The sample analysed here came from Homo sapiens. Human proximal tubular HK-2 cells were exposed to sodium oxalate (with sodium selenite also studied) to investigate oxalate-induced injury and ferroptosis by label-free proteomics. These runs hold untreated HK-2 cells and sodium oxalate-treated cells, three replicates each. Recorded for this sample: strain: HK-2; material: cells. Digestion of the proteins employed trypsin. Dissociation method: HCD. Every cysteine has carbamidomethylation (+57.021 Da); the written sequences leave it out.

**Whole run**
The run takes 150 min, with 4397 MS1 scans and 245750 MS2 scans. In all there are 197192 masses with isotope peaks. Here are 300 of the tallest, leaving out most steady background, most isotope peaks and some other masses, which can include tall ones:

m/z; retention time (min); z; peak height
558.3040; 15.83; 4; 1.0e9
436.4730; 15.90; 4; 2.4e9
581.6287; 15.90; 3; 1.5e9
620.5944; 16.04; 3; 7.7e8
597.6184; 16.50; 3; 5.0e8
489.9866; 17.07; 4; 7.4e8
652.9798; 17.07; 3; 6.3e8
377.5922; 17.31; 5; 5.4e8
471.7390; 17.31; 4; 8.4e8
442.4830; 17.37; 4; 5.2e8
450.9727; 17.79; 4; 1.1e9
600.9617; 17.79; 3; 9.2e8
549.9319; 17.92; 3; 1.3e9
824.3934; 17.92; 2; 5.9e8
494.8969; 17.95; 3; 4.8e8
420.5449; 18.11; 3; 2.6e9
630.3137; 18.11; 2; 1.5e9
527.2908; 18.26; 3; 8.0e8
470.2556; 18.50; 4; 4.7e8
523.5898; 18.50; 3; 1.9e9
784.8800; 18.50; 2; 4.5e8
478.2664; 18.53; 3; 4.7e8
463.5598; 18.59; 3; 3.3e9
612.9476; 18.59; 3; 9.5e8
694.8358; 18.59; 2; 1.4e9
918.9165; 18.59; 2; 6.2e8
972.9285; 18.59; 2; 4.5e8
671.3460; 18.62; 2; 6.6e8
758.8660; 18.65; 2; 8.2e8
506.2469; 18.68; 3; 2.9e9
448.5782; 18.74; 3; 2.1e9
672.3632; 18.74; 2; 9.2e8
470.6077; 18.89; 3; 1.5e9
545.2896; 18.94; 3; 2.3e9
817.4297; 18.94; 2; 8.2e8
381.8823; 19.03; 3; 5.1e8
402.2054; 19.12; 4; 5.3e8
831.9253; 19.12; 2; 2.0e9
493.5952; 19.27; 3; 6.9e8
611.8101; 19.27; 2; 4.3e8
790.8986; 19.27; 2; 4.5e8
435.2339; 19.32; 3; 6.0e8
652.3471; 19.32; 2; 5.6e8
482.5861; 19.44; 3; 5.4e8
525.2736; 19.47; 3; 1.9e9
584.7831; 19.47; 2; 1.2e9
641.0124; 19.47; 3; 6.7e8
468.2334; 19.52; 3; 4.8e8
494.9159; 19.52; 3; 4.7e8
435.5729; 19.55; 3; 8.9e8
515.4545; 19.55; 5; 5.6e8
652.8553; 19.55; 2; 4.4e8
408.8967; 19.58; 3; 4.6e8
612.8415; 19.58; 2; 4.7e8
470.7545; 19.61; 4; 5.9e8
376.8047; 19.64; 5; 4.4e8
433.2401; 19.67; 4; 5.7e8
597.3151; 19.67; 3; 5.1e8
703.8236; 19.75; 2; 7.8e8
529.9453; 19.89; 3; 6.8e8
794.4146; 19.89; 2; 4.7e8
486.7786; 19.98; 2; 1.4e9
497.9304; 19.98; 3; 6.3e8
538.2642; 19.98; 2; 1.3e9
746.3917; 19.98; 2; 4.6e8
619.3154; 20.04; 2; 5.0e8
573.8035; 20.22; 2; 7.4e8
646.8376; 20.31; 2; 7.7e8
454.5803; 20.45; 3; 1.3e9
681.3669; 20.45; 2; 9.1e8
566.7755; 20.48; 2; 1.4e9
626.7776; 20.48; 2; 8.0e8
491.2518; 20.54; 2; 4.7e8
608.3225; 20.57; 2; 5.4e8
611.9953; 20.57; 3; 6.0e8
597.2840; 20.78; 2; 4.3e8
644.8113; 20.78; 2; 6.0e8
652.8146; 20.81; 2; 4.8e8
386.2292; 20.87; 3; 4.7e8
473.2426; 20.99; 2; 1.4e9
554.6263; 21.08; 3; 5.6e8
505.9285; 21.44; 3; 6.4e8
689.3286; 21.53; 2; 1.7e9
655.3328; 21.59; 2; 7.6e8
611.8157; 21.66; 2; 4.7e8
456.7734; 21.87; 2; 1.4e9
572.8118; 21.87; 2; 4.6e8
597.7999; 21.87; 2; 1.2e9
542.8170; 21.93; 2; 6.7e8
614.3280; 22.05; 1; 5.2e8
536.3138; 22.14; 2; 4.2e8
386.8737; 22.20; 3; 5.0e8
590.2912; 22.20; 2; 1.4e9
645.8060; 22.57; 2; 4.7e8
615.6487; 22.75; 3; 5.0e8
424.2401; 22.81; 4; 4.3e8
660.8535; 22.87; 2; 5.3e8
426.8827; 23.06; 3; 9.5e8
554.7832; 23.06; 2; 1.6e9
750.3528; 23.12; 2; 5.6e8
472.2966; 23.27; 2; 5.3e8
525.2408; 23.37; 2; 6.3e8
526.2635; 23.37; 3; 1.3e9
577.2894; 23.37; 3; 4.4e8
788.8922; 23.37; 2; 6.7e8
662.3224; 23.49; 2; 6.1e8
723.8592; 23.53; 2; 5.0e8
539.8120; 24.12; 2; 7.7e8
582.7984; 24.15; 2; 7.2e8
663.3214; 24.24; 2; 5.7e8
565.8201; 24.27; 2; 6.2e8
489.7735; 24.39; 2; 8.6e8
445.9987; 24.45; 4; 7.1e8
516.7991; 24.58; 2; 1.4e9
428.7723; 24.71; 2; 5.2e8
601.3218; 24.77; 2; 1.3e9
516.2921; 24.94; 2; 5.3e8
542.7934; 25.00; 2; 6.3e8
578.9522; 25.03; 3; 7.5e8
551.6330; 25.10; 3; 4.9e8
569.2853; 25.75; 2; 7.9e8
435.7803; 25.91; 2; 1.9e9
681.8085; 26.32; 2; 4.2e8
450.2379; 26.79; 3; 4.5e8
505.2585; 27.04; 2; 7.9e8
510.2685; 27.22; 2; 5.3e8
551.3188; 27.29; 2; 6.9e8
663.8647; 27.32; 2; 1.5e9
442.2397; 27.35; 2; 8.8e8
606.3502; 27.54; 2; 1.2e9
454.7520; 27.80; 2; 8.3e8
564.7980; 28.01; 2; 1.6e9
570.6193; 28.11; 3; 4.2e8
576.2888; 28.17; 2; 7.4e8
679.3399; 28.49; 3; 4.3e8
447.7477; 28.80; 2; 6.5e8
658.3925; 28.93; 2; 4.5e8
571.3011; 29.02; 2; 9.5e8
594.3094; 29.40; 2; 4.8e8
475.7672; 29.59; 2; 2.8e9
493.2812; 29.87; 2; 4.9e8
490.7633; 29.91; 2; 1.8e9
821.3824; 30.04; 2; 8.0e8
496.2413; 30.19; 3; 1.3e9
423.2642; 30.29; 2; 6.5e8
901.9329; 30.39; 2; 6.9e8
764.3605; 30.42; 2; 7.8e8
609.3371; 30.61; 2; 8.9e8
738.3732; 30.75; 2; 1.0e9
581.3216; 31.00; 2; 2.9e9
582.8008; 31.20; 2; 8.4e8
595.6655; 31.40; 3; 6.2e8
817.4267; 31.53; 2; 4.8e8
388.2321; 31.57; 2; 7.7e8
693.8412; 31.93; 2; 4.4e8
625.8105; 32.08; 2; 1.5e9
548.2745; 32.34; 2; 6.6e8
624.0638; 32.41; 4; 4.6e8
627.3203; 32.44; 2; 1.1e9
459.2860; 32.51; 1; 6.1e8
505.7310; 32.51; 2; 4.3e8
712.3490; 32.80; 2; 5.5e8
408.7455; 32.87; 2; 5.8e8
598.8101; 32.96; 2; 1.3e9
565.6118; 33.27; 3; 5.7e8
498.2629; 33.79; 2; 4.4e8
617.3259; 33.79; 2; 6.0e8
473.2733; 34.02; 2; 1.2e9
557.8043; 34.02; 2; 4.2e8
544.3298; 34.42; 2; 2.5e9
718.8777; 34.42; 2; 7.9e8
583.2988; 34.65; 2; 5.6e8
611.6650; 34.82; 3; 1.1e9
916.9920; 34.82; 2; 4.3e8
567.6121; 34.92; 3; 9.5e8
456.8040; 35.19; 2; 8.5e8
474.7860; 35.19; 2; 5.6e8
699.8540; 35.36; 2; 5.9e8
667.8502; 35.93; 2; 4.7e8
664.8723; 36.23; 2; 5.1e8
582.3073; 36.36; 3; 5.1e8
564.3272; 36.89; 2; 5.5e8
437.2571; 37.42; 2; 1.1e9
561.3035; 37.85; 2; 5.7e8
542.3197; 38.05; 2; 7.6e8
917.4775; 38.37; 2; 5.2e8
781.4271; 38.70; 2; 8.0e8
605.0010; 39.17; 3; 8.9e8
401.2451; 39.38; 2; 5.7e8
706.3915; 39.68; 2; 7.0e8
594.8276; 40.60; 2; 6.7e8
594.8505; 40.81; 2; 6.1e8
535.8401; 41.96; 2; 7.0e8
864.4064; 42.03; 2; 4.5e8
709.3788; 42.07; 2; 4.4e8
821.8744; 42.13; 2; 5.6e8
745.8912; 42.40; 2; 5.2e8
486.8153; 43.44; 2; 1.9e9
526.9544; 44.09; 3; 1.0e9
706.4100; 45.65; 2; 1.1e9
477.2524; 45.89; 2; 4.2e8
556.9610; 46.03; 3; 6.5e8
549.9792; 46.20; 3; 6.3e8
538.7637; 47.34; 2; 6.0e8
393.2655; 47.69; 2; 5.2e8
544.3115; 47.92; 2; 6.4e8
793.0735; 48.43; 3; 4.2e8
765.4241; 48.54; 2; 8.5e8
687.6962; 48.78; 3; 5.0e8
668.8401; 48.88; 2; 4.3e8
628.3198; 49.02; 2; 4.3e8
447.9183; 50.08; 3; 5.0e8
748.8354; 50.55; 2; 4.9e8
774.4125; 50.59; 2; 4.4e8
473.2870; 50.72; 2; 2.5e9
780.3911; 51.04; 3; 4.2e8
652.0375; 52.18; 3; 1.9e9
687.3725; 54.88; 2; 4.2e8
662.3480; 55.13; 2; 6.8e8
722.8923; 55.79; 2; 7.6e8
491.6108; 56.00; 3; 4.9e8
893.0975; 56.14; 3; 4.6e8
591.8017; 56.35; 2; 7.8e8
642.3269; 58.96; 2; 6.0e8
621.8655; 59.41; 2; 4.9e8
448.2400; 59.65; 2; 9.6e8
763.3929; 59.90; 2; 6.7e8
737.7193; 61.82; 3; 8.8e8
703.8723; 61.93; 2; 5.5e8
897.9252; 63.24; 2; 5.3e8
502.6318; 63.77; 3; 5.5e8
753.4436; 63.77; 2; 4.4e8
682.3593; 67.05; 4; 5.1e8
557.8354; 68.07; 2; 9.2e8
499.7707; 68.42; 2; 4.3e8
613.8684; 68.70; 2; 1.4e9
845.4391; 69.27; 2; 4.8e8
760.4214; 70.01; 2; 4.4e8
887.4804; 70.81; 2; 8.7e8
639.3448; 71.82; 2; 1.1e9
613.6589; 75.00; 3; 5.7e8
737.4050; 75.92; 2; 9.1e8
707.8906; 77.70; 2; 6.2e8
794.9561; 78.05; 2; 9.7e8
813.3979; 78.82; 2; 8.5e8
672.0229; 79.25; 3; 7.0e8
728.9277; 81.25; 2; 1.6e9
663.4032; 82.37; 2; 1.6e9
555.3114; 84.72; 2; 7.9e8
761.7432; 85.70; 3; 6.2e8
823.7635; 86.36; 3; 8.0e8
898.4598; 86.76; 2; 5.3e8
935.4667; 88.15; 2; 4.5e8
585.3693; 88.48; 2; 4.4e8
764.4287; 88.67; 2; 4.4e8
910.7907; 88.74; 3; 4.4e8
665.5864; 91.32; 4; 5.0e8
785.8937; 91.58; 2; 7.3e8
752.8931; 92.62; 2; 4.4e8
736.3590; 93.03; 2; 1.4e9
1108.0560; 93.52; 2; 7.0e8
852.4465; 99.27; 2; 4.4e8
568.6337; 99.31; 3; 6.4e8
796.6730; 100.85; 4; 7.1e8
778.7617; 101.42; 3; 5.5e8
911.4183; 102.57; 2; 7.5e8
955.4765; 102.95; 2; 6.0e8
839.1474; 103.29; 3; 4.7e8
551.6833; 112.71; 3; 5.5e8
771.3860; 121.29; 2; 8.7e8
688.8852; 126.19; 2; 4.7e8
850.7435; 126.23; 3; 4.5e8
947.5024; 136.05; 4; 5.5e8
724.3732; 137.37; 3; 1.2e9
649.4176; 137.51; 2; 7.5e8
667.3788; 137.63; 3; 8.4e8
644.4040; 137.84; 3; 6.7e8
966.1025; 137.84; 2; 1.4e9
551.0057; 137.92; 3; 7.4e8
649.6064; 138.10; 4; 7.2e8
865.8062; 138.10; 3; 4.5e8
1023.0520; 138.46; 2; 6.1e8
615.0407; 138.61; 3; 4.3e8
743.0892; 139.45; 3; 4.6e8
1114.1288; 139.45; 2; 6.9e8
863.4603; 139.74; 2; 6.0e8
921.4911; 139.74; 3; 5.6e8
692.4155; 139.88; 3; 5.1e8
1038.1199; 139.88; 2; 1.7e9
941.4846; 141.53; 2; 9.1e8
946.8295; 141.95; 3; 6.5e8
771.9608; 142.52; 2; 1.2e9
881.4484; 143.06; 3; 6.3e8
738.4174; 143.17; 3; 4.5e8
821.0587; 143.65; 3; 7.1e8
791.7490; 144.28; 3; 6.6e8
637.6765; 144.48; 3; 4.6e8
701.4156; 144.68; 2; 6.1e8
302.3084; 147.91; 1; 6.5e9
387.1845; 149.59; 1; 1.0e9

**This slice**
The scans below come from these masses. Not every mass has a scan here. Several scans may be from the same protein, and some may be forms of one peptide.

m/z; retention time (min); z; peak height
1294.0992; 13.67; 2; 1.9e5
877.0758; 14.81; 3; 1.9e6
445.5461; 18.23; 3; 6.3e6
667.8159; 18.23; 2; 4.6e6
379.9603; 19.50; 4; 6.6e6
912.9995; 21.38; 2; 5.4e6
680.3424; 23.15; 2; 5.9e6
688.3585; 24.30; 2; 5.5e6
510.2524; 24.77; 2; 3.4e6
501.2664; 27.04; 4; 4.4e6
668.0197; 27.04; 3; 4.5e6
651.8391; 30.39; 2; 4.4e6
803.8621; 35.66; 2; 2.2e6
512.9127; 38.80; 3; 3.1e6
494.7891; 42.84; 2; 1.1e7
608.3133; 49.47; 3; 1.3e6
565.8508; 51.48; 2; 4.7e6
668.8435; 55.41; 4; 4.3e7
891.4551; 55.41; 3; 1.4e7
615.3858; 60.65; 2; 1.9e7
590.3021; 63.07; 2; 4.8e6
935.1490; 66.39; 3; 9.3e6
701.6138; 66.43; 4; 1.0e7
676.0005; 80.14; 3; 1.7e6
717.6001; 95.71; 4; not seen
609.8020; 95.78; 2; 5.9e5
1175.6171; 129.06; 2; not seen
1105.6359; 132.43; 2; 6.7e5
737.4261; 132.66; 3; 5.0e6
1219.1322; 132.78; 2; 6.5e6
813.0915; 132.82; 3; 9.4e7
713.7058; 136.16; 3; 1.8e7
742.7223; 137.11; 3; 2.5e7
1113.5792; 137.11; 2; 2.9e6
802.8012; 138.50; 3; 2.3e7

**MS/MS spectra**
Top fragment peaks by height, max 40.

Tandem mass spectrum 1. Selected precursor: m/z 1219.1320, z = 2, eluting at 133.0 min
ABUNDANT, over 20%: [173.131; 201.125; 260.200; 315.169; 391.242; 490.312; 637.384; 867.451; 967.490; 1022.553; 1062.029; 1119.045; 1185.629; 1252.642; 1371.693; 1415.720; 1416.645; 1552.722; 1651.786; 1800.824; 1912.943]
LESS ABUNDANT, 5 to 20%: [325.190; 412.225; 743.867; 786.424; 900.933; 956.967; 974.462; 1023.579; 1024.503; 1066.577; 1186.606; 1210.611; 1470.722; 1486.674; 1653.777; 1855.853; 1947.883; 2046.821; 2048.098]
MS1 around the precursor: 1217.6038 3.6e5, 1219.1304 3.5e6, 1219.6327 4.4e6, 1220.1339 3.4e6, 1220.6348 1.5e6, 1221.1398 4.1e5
Top candidate: SINPLGGFVHYGEVTNDFVMLK
Reliability: 99%
Identified fragments: 173.13: a2 | 201.13: b2 | 260.20: y2 | 315.17: b3 | 325.19: int INP | 391.24: y3 | 412.23: b4 | 490.31: y4 | 637.38: y5 | 786.42: b8 | 900.93: b17++ | 956.97: y17++ | 967.49: y8 | 974.46: b18++ | 1022.55: b10 | 1062.03: y19++ | 1066.58: y9 | 1119.05: y20++ | 1185.63: b11 | 1210.61: precursor-NH3++ | 1252.64: y11 | 1371.69: b13 | 1415.72: y12 | 1470.72: b14 | 1552.72: y13 | 1651.79: y14 | 1800.82: b17 | 1912.94: y17

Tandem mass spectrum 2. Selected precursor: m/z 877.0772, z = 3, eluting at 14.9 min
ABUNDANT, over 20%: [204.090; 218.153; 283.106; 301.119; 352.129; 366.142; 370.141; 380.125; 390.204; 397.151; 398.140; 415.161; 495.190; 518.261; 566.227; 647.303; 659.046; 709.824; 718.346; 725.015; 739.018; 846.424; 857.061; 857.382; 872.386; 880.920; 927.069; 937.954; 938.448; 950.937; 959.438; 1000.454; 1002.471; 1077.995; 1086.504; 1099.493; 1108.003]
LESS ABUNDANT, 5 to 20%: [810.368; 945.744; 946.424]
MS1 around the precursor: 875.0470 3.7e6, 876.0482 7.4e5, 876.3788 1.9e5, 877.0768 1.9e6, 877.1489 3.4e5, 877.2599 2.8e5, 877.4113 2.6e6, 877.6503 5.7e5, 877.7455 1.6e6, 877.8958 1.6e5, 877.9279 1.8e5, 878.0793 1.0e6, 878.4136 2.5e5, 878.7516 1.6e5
Top candidate: unassigned

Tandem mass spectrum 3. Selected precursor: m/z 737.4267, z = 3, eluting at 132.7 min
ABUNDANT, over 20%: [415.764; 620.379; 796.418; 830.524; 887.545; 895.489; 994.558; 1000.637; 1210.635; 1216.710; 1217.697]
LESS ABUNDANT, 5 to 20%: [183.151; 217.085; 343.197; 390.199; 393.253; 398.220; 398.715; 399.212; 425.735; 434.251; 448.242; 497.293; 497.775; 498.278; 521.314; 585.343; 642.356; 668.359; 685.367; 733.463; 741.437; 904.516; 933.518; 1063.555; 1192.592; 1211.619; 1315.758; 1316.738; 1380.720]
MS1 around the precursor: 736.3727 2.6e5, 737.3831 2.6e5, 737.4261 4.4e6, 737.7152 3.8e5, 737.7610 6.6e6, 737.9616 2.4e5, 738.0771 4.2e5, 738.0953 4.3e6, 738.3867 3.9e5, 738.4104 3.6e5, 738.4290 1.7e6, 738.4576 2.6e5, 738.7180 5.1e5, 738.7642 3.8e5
Top candidate: FIHVGNQVVSELGPIVQFVK
Reliability: 99%
Identified fragments: 217.09: int SE | 390.20: b7-NH3++ | 393.25: y3 | 398.22: b3 | 398.72: b7++ | 415.76: y7++ | 448.24: b8++ | 497.29: b4 | 497.78: b9++ | 498.28: b9++ isotope | 521.31: y4 | 585.34: int PIVQF | 620.38: y5 | 668.36: b6 | 733.46: y6 | 796.42: b7 | 830.52: y7 | 887.55: y8 | 895.49: b8 | 994.56: b9 | 1000.64: y9 | 1210.64: b11 | 1216.71: y11 | 1315.76: y12 | 1380.72: b13

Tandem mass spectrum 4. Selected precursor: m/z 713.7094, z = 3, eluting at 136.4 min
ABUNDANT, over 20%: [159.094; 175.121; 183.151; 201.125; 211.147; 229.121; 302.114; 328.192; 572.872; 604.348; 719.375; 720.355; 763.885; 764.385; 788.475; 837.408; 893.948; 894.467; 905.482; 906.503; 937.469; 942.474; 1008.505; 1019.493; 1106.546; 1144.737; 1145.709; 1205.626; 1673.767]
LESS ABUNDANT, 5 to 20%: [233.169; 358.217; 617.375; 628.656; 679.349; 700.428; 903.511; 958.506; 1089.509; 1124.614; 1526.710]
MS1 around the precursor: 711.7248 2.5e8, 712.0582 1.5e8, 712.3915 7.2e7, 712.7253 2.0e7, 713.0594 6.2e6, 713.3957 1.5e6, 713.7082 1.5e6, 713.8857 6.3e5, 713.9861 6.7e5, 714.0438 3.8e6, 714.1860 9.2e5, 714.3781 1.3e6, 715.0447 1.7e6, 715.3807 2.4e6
Top candidate: AALPIFSSFVSNWDEATKR
Reliability: 99%
Identified fragments: 159.09: immonium W | 175.12: y1 | 358.22: int PIF | 604.35: y5 | 628.66: y16+++ | 679.35: int PIFSSF | 719.38: y6 | 720.36: y12++ | 763.89: y13++ | 764.39: y13++ isotope | 837.41: y14++ | 893.95: y15++ | 942.47: y16++ | 1019.49: y8 | 1089.51: y9-NH3 | 1106.55: y9 | 1526.71: y13

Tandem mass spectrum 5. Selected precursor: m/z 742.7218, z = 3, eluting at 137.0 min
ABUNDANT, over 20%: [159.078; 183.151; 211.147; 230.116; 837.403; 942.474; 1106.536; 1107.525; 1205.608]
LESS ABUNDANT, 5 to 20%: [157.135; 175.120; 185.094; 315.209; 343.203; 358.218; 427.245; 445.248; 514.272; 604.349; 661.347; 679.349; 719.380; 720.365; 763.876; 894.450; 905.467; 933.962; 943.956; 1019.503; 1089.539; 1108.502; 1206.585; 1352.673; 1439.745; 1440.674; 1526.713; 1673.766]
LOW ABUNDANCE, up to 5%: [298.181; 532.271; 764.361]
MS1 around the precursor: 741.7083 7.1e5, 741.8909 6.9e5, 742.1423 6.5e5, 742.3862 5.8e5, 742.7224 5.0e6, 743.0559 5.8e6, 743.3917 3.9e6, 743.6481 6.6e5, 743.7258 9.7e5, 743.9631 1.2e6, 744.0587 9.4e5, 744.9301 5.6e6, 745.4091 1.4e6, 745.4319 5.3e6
Against scan 4, the neutral mass is about 87.04 Da heavier. The peaks in common include scan 4's y6, y8, y9, y12++, y13, y13++, y14++ and y16++.
Top candidate: SAALPIFSSFVSNWDEATKR
Reliability: 99%
Identified fragments: 159.08: b2 | 175.12: y1 | 183.15: int LP-CO | 211.15: int LP | 230.12: b3 | 315.21: a4 | 343.20: b4 | 358.22: int PIF | 445.25: int PIFS | 604.35: y5 | 679.35: int PIFSSF | 719.38: y6 | 720.37: y12++ | 763.88: y13++ | 837.40: y14++ | 905.47: y7 | 933.96: y16-NH3++ | 942.47: y16++ | 1019.50: y8 | 1106.54: y9 | 1205.61: y10 | 1352.67: y11 | 1526.71: y13

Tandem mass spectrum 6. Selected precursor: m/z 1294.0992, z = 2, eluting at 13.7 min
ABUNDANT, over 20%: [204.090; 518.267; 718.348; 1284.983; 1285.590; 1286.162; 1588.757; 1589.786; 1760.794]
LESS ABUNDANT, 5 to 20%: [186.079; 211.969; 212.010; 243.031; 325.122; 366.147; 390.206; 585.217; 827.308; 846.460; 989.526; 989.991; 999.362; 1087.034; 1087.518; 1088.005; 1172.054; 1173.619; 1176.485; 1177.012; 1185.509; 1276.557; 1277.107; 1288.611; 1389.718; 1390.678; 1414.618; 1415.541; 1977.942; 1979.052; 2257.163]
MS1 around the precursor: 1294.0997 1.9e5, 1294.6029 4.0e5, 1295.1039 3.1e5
Top candidate: EGNNPAEN[Deamidated]GDAKTDQAQKAEGAGDAK
Reliability: 55%
Runners-up: EGN[Deamidated]NPAENGDAKTDQAQKAEGAGDAK (confidence 15%); EGNN[Deamidated]PAENGDAKTDQAQKAEGAGDAK (confidence 5%); none of these (confidence 25%)
Identified fragments, taking the likeliest candidate: 390.21: y4 | 518.27: y6 | 585.22: int PAEN[Deamidated]GD | 718.35: y8 | 827.31: b8 | 999.36: b10 | 1176.49: b24-H2O++ | 1177.01: b24-NH3++ | 1185.51: b24++ | 1285.59: precursor-NH3++ | 1288.61: y13

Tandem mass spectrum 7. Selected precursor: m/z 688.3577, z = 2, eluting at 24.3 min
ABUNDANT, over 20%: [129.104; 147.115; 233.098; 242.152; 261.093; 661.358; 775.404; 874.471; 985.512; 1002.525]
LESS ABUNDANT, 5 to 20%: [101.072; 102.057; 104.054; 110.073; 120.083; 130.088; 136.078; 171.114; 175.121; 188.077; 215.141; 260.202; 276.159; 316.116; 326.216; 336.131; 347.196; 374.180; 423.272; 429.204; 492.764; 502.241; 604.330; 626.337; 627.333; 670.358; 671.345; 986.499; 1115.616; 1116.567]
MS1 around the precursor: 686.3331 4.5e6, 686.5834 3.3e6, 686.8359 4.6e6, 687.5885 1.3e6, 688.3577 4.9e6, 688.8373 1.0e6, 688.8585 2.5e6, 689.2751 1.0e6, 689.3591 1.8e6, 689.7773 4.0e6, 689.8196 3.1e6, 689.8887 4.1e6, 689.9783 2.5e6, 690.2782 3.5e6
Top candidate: MEIQVNGGTVAEK
Reliability: 99%
Identified fragments: 101.07: immonium Q | 102.06: immonium E | 104.05: immonium M | 129.10: y1-H2O | 130.09: y1-NH3 | 147.12: y1 | 171.11: int VA | 233.10: a2 | 242.15: int IQ | 261.09: b2 | 276.16: y2 | 347.20: y3 | 374.18: b3 | 492.76: y10-H2O++ | 502.24: b4 | 604.33: y6 | 661.36: y7 | 775.40: y8 | 874.47: y9 | 985.51: y10-NH3 | 1002.53: y10 | 1115.62: y11

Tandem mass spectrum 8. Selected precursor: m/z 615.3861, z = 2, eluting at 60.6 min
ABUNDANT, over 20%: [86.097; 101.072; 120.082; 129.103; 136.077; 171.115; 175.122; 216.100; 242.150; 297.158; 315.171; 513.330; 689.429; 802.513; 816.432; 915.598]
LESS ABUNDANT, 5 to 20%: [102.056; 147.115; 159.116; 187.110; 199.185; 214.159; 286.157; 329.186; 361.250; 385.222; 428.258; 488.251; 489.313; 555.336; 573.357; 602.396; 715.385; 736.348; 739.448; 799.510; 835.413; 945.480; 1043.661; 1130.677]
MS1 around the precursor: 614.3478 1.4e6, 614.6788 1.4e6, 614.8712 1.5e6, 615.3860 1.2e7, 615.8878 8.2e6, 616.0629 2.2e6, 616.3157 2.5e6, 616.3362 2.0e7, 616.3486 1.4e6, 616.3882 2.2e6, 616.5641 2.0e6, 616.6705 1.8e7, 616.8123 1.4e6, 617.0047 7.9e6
Top candidate: VSQIISLQTLK
Reliability: 99%
Identified fragments: 86.10: immonium L/I | 101.07: immonium Q | 129.10: y1-H2O | 147.12: y1 | 159.12: a2 | 187.11: b2 | 216.10: int SQ | 297.16: b3-H2O | 315.17: b3 | 329.19: int SQI | 361.25: y3 | 428.26: b4 | 489.31: y4 | 513.33: y9-H2O++ | 602.40: y5 | 689.43: y6 | 802.51: y7 | 915.60: y8 | 1043.66: y9

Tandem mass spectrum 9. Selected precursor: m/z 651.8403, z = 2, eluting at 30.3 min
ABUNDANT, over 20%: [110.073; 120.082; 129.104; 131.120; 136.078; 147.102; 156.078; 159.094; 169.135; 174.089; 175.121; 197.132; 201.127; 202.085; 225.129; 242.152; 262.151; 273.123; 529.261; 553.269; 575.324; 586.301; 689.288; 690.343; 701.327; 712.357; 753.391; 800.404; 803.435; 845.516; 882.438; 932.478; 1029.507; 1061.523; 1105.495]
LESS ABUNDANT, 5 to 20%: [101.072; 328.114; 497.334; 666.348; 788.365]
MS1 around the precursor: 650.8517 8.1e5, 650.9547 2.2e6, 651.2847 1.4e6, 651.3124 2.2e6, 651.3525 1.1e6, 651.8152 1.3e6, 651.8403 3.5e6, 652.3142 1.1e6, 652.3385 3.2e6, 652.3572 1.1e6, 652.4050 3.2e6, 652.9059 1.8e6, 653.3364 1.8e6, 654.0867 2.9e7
Top candidate: LQEEIDALESR
Reliability: 99%
Identified fragments: 101.07: immonium Q | 175.12: y1 | 225.13: b2-NH3 | 242.15: b2 | 262.15: y2 | 575.32: y5 | 690.34: y6 | 803.44: y7 | 932.48: y8 | 1061.52: y9

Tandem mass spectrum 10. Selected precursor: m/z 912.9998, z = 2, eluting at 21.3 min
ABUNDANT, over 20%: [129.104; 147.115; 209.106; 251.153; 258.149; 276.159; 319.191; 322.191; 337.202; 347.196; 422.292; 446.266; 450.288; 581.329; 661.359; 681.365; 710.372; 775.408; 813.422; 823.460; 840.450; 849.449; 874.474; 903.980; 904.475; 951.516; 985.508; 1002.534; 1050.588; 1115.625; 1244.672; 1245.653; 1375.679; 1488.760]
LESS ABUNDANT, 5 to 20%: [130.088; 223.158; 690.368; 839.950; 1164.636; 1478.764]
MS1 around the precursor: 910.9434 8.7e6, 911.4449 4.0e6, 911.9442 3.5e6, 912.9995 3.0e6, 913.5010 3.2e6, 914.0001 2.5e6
Relative to scan 7, this peptide measures about 449.28 Da heavier. The peaks in common include that scan's y1, y2, y3, y7, y8, y9, y10 and y11. Moved by the same mass: scan 7's b2 to 710.37 (b6 here), b3 to 823.46 (b7 here), b4 to 951.52 (b8 here).
Top candidate: KAHLMEIQVNGGTVAEK
Reliability: 99%
Identified fragments: 129.10: y1-H2O | 130.09: y1-NH3 | 147.12: y1 | 209.11: int AH | 223.16: int HL-CO | 251.15: int HL | 258.15: y2-H2O | 276.16: y2 | 319.19: b3-H2O | 322.19: int AHL | 337.20: b3 | 347.20: y3 | 422.29: a4 | 446.27: y4 | 450.29: b4 | 581.33: b5 | 661.36: y7 | 681.37: b13-H2O++ | 690.37: b13++ | 710.37: b6 | 775.41: y8 | 813.42: y15++ | 823.46: b7 | 839.95: b16++ | 840.45: b16++ isotope | 874.47: y9 | 904.48: precursor-NH3++ | 951.52: b8 | 985.51: y10-NH3 | 1002.53: y10 | 1050.59: b9 | 1115.63: y11 | 1164.64: b10 | 1244.67: y12

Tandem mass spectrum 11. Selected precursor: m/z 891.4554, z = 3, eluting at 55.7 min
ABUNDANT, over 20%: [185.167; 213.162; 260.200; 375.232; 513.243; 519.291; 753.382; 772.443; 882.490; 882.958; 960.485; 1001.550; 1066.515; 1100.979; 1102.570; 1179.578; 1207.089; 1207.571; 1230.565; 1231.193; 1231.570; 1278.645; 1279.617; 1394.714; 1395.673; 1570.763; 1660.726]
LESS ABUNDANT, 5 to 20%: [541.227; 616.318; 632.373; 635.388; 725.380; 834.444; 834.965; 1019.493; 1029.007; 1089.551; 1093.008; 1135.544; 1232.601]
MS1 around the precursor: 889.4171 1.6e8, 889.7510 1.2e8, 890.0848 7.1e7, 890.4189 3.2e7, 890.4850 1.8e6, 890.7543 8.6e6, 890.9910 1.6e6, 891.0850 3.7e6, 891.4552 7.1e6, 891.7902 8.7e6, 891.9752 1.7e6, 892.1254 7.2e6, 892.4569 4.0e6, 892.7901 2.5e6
Top candidate: LVSGMQHPGSAGGVYETTQHFIDIK
Reliability: 90%
Identified fragments: 185.17: a2 | 213.16: b2 | 260.20: y2 | 375.23: y3 | 616.32: b6 | 635.39: y5 | 753.38: b7 | 772.44: y6 | 882.49: y7-H2O | 960.49: y18++ | 1001.55: y8 | 1019.49: b20++ | 1029.01: y19++ | 1093.01: b21++ | 1179.58: b13 | 1207.09: b23++ | 1278.65: b14 | 1394.71: y11 | 1570.76: b16

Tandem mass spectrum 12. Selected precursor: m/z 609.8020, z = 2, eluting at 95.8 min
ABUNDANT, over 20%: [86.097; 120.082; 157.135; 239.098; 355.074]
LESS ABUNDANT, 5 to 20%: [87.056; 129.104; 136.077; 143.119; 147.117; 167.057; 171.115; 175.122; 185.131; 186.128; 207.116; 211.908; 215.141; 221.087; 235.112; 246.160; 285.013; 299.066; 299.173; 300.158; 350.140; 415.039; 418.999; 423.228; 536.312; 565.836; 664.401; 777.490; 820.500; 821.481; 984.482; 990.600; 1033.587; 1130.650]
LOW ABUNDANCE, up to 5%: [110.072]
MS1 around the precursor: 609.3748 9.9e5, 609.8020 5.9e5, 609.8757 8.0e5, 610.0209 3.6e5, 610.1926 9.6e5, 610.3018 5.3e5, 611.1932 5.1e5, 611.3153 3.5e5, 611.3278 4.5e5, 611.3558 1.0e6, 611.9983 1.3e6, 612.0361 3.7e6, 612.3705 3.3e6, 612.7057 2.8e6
Top candidate: SFDFFLTDAR
Reliability: 45%
Runners-up: none of these (confidence 55%)
Identified fragments: 86.10: immonium L/I | 120.08: immonium F | 175.12: y1 | 207.12: a2 | 235.11: b2 | 246.16: y2 | 350.14: b3

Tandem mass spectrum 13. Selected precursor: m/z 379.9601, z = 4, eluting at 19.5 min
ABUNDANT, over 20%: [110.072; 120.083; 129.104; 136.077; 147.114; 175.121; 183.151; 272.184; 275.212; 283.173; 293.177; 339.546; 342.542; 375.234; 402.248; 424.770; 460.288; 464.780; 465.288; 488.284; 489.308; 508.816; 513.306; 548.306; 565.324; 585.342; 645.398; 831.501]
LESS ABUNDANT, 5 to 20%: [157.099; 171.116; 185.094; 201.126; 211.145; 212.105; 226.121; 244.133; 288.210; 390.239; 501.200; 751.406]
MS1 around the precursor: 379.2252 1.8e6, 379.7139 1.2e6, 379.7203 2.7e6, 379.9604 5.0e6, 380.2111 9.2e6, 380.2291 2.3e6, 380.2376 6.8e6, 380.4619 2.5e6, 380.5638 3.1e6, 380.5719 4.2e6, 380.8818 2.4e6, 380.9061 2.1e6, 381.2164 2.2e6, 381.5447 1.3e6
Top candidate: DGVGGDPAVALPHRR
Reliability: 90%
Identified fragments: 110.07: immonium H | 175.12: y1 | 244.13: a3 | 283.17: y4++ | 339.55: y9+++ | 375.23: y6++ | 424.77: y7++ | 460.29: y8++ | 501.20: b6 | 508.82: y9++ | 548.31: y4-NH3 | 831.50: y7-NH3

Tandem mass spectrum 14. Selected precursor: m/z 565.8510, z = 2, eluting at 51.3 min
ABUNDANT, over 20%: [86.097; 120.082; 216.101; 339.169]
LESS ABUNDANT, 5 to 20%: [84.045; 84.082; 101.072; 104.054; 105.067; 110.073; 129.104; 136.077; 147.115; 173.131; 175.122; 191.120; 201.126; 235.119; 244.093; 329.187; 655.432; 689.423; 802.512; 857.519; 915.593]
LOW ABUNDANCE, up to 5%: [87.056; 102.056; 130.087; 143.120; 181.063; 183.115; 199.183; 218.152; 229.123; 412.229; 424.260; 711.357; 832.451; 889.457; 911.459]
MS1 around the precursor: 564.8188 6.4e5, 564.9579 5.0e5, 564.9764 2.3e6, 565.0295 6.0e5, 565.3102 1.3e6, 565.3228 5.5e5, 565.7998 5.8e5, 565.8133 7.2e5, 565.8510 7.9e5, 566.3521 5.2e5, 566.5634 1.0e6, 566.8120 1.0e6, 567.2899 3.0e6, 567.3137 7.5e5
Against scan 8, this peptide measures about 99.07 Da lighter. Recurring here: scan 8's y1, y6, y7 and y8. Moved by the same mass: that scan's b3 to 216.10 (b2 here), b4 to 329.19 (b3 here).
Top candidate: SQIISLQTLK
Reliability: 70%
Runners-up: SLAGAELKTLK (confidence 10%); none of these (confidence 20%)
Identified fragments, taking the likeliest candidate: 84.05: immonium Q-NH3 | 84.08: immonium K-NH3 | 86.10: immonium L/I | 101.07: immonium Q | 129.10: y1-H2O | 130.09: y1-NH3 | 147.12: y1 | 173.13: int IS-CO | 183.12: int IS-H2O | 201.13: int IS | 216.10: b2 | 329.19: b3 | 424.26: b4-H2O | 689.42: y6 | 802.51: y7 | 915.59: y8

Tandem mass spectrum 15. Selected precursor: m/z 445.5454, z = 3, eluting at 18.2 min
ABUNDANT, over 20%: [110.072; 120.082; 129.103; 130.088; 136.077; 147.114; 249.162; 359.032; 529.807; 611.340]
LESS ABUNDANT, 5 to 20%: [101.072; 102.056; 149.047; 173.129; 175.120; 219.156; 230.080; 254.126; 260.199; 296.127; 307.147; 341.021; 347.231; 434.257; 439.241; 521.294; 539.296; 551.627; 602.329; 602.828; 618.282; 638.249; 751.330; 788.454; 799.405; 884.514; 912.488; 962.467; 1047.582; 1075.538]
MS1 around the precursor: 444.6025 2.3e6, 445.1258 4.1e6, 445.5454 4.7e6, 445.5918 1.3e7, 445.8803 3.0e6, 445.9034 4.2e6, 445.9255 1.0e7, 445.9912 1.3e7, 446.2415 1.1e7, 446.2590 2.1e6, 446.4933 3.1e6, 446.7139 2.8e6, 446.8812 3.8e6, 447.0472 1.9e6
Top candidate: VFAEHISDECK
Reliability: 99%
Identified fragments: 102.06: immonium E | 110.07: immonium H | 120.08: immonium F | 129.10: y1-H2O | 130.09: y1-NH3 | 147.11: y1 | 307.15: y2 | 618.28: y10++ | 638.25: y5 | 751.33: y6

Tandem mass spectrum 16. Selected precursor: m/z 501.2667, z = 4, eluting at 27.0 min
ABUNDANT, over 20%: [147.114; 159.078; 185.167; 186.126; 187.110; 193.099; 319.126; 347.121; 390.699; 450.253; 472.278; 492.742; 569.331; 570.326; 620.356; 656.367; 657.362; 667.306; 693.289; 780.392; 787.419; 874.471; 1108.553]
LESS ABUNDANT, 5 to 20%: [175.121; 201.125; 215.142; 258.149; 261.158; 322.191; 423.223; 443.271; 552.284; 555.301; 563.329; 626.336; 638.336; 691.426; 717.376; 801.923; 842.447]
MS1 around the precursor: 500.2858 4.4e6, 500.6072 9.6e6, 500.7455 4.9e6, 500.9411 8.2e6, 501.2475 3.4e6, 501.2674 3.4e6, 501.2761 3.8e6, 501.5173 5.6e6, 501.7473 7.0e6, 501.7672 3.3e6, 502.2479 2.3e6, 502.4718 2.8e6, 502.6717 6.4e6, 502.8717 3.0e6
Top candidate: GDFGSIHRPGIVVDYQNK
Reliability: 60%
Runners-up: none of these (confidence 40%)
Identified fragments: 147.11: y1 | 261.16: y2 | 552.28: y4 | 667.31: y5 | 717.38: b14-NH3++

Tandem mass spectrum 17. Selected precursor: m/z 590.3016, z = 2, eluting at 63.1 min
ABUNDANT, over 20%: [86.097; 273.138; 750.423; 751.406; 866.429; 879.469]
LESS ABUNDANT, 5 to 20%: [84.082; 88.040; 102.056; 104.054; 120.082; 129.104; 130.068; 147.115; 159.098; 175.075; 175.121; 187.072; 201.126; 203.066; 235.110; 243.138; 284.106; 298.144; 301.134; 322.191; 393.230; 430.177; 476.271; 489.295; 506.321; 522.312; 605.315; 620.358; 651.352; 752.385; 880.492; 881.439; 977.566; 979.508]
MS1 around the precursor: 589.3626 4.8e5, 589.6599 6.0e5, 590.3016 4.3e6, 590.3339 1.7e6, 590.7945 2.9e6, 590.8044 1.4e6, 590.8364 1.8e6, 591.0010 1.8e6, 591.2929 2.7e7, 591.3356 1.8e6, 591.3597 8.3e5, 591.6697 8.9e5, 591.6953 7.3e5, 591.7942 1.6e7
Top candidate: NWEVEVTFR
Reliability: 99%
Identified fragments: 102.06: immonium E | 120.08: immonium F | 175.12: y1 | 273.14: a2 | 284.11: b2-NH3 | 301.13: b2 | 322.19: y2 | 430.18: b3 | 522.31: y4 | 651.35: y5 | 750.42: y6 | 879.47: y7

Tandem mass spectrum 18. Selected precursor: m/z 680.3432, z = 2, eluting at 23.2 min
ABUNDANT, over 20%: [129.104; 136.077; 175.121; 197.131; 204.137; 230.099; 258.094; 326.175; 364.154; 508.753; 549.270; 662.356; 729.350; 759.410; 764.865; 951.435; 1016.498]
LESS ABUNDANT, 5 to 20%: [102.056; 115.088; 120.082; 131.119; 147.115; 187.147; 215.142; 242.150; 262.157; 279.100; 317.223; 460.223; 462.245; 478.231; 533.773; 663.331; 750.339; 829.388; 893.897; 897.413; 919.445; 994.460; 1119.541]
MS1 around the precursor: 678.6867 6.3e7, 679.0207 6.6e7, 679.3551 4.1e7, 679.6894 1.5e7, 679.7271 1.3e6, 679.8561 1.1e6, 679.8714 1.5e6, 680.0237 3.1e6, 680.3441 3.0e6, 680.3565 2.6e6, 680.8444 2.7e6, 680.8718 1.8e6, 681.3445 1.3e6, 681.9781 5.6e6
Top candidate: LTEPCPLASESR
Reliability: 99%
Identified fragments: 102.06: immonium E | 175.12: y1 | 187.15: a2 | 197.13: b2-H2O | 215.14: b2 | 230.10: int PC-CO | 258.09: int PC | 262.16: y2 | 326.18: b3-H2O | 460.22: y8++ | 478.23: y4 | 508.75: y9++ | 549.27: y5 | 662.36: y6 | 759.41: y7 | 919.45: y8 | 1016.50: y9

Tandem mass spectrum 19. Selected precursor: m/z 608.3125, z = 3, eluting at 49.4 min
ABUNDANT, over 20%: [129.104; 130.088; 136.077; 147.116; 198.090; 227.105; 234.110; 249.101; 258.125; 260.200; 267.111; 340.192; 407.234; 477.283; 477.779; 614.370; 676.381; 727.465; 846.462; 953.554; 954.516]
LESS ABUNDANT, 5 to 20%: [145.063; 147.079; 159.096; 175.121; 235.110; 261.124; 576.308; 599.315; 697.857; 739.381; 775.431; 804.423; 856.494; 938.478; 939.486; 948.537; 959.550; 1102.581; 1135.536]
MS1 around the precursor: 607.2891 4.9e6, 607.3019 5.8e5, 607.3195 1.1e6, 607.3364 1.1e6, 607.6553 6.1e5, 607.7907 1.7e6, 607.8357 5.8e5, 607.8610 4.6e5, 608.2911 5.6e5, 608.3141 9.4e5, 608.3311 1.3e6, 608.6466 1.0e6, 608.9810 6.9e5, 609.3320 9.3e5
Top candidate: GSAGGVYETTQHFIDIK
Reliability: 90%
Identified fragments: 129.10: y1-H2O | 130.09: y1-NH3 | 136.08: immonium Y | 145.06: b2 | 147.12: y1 | 198.09: b3-H2O | 260.20: y2 | 697.86: y11++ | 804.42: y14++ | 1102.58: y9

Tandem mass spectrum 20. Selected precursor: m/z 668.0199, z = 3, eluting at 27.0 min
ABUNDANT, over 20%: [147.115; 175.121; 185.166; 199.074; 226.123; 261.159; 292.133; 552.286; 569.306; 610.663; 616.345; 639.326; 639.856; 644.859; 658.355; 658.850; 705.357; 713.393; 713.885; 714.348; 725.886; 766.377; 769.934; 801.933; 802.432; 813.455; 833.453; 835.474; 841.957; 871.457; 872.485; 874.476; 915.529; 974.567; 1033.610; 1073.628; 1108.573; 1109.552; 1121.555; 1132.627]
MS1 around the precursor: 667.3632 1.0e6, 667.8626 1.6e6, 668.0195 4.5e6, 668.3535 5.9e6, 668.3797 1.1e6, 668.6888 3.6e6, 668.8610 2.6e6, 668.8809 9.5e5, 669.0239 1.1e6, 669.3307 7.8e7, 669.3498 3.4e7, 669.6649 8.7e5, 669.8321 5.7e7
Top candidate: GDFGSIHRPGIVVDYQNK
Reliability: 99%
Identified fragments: 147.12: y1 | 261.16: y2 | 292.13: a3 | 552.29: y4 | 569.31: b11++ | 610.66: y16+++ | 644.86: y11++ | 713.39: y12++ | 725.89: b14++ | 766.38: y6 | 769.93: y13++ | 813.46: y14++ | 833.45: y15-NH3++ | 841.96: y15++ | 871.46: b16++ | 1132.63: y10

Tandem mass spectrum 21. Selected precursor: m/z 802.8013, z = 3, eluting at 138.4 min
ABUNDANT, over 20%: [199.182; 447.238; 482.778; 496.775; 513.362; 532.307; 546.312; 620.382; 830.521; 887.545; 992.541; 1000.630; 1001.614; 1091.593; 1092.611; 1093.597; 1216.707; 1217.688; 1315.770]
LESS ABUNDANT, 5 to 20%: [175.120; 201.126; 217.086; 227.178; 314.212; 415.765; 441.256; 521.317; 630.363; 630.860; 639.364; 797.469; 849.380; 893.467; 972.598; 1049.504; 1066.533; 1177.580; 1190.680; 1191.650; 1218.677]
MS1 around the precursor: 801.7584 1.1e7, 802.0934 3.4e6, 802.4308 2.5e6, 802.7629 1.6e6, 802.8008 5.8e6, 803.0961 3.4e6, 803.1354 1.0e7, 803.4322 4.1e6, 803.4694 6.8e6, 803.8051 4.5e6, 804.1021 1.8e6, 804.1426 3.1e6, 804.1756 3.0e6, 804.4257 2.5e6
Compared with scan 3, the neutral mass is about 196.12 Da heavier. Recurring here: that scan's y4, y5, y7, y7++, y8, y9, y11 and y12. Shifted by that mass, divided by the ion's charge: scan 3's b7 to 992.54 (b9 here), b7++ to 496.78 (b9++ here), b8++ to 546.31 (b10++ here), b9 to 1190.68 (b11 here).
Top candidate: VPFIHVGNQVVSELGPIVQFVK
Reliability: 90%
Identified fragments: 217.09: int SE | 415.77: y7++ | 496.78: b9++ | 521.32: y4 | 546.31: b10++ | 620.38: y5 | 639.36: b12++ | 830.52: y7 | 887.55: y8 | 992.54: b9 | 1000.63: y9 | 1190.68: b11 | 1216.71: y11 | 1315.77: y12

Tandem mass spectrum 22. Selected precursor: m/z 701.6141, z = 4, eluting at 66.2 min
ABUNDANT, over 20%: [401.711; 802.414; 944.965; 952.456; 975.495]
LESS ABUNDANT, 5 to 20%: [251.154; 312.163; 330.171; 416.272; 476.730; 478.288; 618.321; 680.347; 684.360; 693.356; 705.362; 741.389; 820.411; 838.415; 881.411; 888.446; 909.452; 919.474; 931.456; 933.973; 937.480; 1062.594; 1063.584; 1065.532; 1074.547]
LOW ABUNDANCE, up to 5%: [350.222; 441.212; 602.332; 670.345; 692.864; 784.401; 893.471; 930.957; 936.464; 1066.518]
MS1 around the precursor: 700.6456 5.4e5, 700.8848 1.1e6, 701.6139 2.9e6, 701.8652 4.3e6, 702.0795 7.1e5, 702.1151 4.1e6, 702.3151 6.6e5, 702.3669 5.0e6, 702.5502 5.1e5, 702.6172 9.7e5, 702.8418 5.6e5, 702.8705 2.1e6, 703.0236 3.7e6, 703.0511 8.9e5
Top candidate: HLVQSDGTVPFWAHAGNAIPSSDQIR
Reliability: 90%
Identified fragments: 251.15: b2 | 350.22: b3 | 401.71: y7++ | 416.27: y3 | 478.29: b4 | 618.32: y5 | 680.35: b6 | 684.36: b12++ | 705.36: y6 | 784.40: y7-H2O | 802.41: y7 | 820.41: b8-H2O | 838.42: b8 | 909.45: b17++ | 919.47: b9-H2O | 933.97: y17++ | 936.46: b18-NH3++ | 937.48: b9 | 944.97: b18++

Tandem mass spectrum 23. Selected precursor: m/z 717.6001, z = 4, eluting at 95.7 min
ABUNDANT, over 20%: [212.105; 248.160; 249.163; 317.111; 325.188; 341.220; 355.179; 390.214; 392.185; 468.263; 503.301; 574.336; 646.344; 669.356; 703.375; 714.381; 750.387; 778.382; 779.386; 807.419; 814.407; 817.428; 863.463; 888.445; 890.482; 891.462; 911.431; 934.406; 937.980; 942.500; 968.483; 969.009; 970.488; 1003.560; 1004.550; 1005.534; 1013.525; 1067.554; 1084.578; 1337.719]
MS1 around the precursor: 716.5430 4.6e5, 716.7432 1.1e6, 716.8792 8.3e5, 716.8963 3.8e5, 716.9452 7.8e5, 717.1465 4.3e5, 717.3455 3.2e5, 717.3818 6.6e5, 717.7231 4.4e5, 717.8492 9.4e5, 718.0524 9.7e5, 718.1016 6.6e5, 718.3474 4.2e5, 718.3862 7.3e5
Top candidate: PAWLWGAEMGANEHGVCIANEAINTR
Reliability: 90%
Identified fragments: 355.18: b3 | 390.21: y3 | 468.26: b4 | 503.30: y4 | 574.34: y5 | 703.38: y6 | 817.43: y7 | 888.45: y8 | 911.43: b8

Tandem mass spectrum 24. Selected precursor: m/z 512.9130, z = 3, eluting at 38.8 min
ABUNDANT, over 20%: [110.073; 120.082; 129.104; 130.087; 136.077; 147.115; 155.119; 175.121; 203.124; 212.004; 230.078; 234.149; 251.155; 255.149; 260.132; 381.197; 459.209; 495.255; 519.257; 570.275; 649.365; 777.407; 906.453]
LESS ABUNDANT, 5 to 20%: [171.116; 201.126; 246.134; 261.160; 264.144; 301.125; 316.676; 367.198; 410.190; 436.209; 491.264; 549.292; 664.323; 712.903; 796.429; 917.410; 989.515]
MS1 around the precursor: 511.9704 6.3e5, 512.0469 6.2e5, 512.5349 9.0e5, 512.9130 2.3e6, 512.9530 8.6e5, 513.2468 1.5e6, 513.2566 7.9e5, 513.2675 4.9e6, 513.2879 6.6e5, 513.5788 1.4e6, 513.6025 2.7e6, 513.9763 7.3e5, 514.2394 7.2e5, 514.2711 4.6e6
Top candidate: VMEFLHECMVNK
Reliability: 85%
Runners-up: none of these (confidence 15%)
Identified fragments: 110.07: immonium H | 120.08: immonium F | 129.10: y1-H2O | 130.09: y1-NH3 | 147.12: y1 | 203.12: a2 | 261.16: y2 | 436.21: y10+++ | 459.21: y7++ | 917.41: y7

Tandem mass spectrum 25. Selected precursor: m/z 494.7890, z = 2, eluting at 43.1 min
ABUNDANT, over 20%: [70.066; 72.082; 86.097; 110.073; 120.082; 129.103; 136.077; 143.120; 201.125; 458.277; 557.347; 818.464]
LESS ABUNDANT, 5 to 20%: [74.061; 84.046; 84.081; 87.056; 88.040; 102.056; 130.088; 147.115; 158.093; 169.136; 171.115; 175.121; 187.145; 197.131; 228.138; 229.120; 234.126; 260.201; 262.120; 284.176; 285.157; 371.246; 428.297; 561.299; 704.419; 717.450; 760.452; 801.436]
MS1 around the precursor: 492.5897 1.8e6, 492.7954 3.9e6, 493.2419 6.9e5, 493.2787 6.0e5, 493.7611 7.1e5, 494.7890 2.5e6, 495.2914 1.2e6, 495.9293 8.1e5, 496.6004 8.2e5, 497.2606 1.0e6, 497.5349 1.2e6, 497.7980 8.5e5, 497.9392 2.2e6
Top candidate: GINFVSPVR
Reliability: 99%
Identified fragments: 70.07: immonium P | 72.08: immonium V | 86.10: immonium L/I | 87.06: immonium N | 120.08: immonium F | 143.12: a2 | 158.09: y1-NH3 | 169.14: int PV-CO | 171.12: b2 | 175.12: y1 | 197.13: int PV | 228.14: int IN | 234.13: int NF-CO | 262.12: int NF | 285.16: b3 | 371.25: y3 | 458.28: y4 | 557.35: y5 | 704.42: y6 | 801.44: y7-NH3 | 818.46: y7

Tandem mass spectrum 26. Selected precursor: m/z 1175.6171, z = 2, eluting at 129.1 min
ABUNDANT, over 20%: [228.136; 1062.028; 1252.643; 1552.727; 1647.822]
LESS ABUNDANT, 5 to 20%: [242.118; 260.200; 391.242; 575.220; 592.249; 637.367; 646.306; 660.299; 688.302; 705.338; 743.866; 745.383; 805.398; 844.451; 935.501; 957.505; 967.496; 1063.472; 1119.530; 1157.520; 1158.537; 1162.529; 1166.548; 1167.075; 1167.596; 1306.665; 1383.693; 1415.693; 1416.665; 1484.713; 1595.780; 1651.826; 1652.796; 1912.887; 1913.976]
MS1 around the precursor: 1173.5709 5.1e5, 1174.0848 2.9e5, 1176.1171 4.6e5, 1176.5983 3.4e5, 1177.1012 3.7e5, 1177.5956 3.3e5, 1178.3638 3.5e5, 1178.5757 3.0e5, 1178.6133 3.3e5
Relative to scan 1, the neutral mass is about 87.03 Da lighter. Shared peaks include scan 1's y2, y3, y8, y11, y12, y13 and y19++. Shifted by that mass: that scan's b3 to 228.14 (b2 here), b14 to 1383.69 (b13 here).
Top candidate: INPLGGFVHYGEVTNDFVMLK
Reliability: 90%
Identified fragments: 228.14: b2 | 260.20: y2 | 391.24: y3 | 637.37: y5 | 935.50: b9 | 967.50: y8 | 1062.03: y19++ | 1167.08: precursor-NH3++ | 1252.64: y11 | 1383.69: b13 | 1415.69: y12 | 1552.73: y13 | 1651.83: y14

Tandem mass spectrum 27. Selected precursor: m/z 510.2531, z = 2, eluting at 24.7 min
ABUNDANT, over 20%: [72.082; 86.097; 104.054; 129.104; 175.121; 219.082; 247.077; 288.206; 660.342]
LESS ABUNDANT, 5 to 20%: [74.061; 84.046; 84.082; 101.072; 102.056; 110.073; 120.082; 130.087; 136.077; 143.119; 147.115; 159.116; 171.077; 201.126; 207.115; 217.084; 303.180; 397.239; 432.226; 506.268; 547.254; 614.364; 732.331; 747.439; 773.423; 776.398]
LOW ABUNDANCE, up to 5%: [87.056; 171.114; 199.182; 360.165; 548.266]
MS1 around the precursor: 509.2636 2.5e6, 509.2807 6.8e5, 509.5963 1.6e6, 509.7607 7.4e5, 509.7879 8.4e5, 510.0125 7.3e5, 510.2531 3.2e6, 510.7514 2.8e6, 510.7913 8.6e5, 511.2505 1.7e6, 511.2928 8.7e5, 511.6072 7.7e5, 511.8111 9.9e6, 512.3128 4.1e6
Top candidate: DMILDEQR
Reliability: 99%
Identified fragments: 84.05: immonium E-H2O | 86.10: immonium L/I | 101.07: immonium Q | 102.06: immonium E | 104.05: immonium M | 175.12: y1 | 219.08: a2 | 247.08: b2 | 303.18: y2 | 360.17: b3 | 432.23: y3 | 547.25: y4 | 660.34: y5 | 773.42: y6

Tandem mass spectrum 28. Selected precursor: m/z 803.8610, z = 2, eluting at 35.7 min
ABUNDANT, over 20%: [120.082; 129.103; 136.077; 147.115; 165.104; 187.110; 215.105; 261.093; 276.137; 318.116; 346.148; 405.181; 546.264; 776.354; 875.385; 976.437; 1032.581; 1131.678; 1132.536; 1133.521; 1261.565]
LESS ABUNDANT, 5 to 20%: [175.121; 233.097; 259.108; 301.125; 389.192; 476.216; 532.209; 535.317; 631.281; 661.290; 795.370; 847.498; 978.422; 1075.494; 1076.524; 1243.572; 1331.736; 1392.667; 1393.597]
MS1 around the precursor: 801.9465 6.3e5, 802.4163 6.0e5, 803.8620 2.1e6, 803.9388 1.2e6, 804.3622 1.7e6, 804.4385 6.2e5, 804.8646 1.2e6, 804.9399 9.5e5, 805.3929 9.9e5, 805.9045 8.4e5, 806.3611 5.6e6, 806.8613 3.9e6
Top candidate: DVMEGVTVDDHMMK
Reliability: 99%
Identified fragments: 129.10: y1-H2O | 147.12: y1 | 187.11: a2 | 215.11: b2 | 318.12: int MEG | 346.15: b3 | 532.21: b5 | 546.26: y4 | 631.28: b6 | 661.29: y5 | 875.39: y7 | 976.44: y8 | 1075.49: y9 | 1132.54: y10 | 1243.57: y11-H2O | 1261.57: y11

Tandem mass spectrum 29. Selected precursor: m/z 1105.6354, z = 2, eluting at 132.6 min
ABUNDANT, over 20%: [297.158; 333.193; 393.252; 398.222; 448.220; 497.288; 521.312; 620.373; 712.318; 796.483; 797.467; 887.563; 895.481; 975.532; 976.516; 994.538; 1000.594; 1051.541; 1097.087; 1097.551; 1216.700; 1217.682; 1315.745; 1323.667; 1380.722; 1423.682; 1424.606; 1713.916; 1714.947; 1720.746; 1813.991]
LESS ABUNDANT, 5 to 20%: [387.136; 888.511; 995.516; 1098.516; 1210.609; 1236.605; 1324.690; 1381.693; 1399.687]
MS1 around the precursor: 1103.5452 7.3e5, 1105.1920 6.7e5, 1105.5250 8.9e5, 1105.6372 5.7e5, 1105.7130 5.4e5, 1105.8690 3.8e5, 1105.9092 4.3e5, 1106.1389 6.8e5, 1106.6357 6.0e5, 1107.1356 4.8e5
Same neutral mass as scan 3, in a different charge state and at about the same time. Recurring here: scan 3's b9, b11, b13, y3, y4, y5, y11 and y12.
Top candidate: FIHVGNQVVSELGPIVQFVK
Reliability: 99%
Identified fragments: 393.25: y3 | 398.22: b3 | 497.29: b4 | 521.31: y4 | 620.37: y5 | 895.48: b8 | 975.53: y18++ | 994.54: b9 | 1097.09: precursor-NH3++ | 1210.61: b11 | 1216.70: y11 | 1315.75: y12 | 1380.72: b13

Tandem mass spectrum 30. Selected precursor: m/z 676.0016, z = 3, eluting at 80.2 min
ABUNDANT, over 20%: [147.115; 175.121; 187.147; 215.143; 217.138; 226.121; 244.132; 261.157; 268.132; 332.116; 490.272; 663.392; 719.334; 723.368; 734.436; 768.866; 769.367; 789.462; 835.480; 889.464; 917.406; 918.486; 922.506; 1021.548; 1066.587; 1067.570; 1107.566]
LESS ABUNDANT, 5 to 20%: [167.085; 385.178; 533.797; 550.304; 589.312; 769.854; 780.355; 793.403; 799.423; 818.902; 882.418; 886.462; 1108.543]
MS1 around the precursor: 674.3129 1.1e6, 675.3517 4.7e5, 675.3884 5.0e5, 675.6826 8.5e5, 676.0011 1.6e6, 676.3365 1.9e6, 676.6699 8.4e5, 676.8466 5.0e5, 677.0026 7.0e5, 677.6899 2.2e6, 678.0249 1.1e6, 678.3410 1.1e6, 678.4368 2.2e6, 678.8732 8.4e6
Compared with scan 24, the neutral mass is about 489.27 Da heavier. Recurring here: that scan's y1, y2 and y7.
Top candidate: FDKVVMEFLHECMVNK
Reliability: 90%
Identified fragments: 147.12: y1 | 244.13: y2-NH3 | 261.16: y2 | 490.27: b4 | 719.33: y11++ | 768.87: y12++ | 769.37: y12++ isotope | 780.36: y6 | 917.41: y7

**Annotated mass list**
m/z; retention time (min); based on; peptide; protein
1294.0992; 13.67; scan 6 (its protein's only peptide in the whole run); EGNNPAEN[Deamidated]GDAKTDQAQKAEGAGDAK (uncertain); HMGN2, if the peptide is right (rests on one peptide)
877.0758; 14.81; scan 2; unknown; -
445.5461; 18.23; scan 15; VFAEHISDECK; RPL3
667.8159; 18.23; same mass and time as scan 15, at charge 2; VFAEHISDECK; RPL3
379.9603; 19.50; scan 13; DGVGGDPAVALPHRR; LMAN1
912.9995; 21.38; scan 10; KAHLMEIQVNGGTVAEK; RPL3
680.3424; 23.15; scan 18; LTEPCPLASESR; PIGT
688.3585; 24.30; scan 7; MEIQVNGGTVAEK; RPL3
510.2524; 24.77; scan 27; DMILDEQR; LMAN1
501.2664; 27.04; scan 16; GDFGSIHRPGIVVDYQNK (uncertain); ZNF326, if the peptide is right
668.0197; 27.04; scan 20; GDFGSIHRPGIVVDYQNK; ZNF326
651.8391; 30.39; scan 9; LQEEIDALESR; PFDN4
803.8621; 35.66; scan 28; DVMEGVTVDDHMMK; ZNF326
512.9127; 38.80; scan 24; VMEFLHECMVNK; ZNF326
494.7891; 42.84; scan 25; GINFVSPVR; CTSC
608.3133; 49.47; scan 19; GSAGGVYETTQHFIDIK; LMAN1
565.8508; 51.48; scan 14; SQIISLQTLK (uncertain); RSL1D1, if the peptide is right
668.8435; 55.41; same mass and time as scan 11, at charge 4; LVSGMQHPGSAGGVYETTQHFIDIK; LMAN1
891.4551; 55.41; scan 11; LVSGMQHPGSAGGVYETTQHFIDIK; LMAN1
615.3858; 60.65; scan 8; VSQIISLQTLK; RSL1D1
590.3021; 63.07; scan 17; NWEVEVTFR; LMAN1
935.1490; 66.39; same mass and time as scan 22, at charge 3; HLVQSDGTVPFWAHAGNAIPSSDQIR; LMAN1
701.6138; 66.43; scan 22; HLVQSDGTVPFWAHAGNAIPSSDQIR; LMAN1
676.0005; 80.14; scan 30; FDKVVMEFLHECMVNK; ZNF326
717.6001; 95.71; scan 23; PAWLWGAEMGANEHGVCIANEAINTR; SCRN1
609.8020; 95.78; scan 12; SFDFFLTDAR (only a guess); RSL1D1, if the peptide is right
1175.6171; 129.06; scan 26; INPLGGFVHYGEVTNDFVMLK; RPL3
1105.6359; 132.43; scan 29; FIHVGNQVVSELGPIVQFVK; MTX2
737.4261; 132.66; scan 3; FIHVGNQVVSELGPIVQFVK; MTX2
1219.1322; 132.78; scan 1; SINPLGGFVHYGEVTNDFVMLK; RPL3
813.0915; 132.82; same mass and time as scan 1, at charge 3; SINPLGGFVHYGEVTNDFVMLK; RPL3
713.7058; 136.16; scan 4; AALPIFSSFVSNWDEATKR; RSL1D1
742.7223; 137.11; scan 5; SAALPIFSSFVSNWDEATKR; RSL1D1
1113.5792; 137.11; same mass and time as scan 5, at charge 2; SAALPIFSSFVSNWDEATKR; RSL1D1
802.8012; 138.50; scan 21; VPFIHVGNQVVSELGPIVQFVK; MTX2

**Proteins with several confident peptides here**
- Scans 1, 7, 10, 15 and 26: 5 peptides of Large ribosomal subunit protein uL3 (RPL3, P39023). These scans cover residues 105-115, 177-193 and 313-334 of its 403 residues.
- Scans 3, 21 and 29: 2 peptides of Metaxin-2 (MTX2, O75431). These scans cover residues 72-93 of its 263 residues.
- Scans 4, 5 and 8: 3 peptides of Ribosomal L1 domain-containing protein 1 (RSL1D1, O76021). These scans cover residues 126-136 and 258-277 of its 490 residues. Scans 12 and 14 may belong here too.
- Scans 11, 13, 17, 19, 22 and 27: 6 peptides of Protein ERGIC-53 (LMAN1, P49257). These scans cover residues 31-45, 56-81, 103-111, 353-360 and 416-440 of its 510 residues.
- Scans 20, 24, 28 and 30: 4 peptides of DBIRD complex subunit ZNF326 (ZNF326, Q5BKZ1). These scans cover residues 208-225, 349-364 and 388-401 of its 582 residues. Scan 16 may belong here too.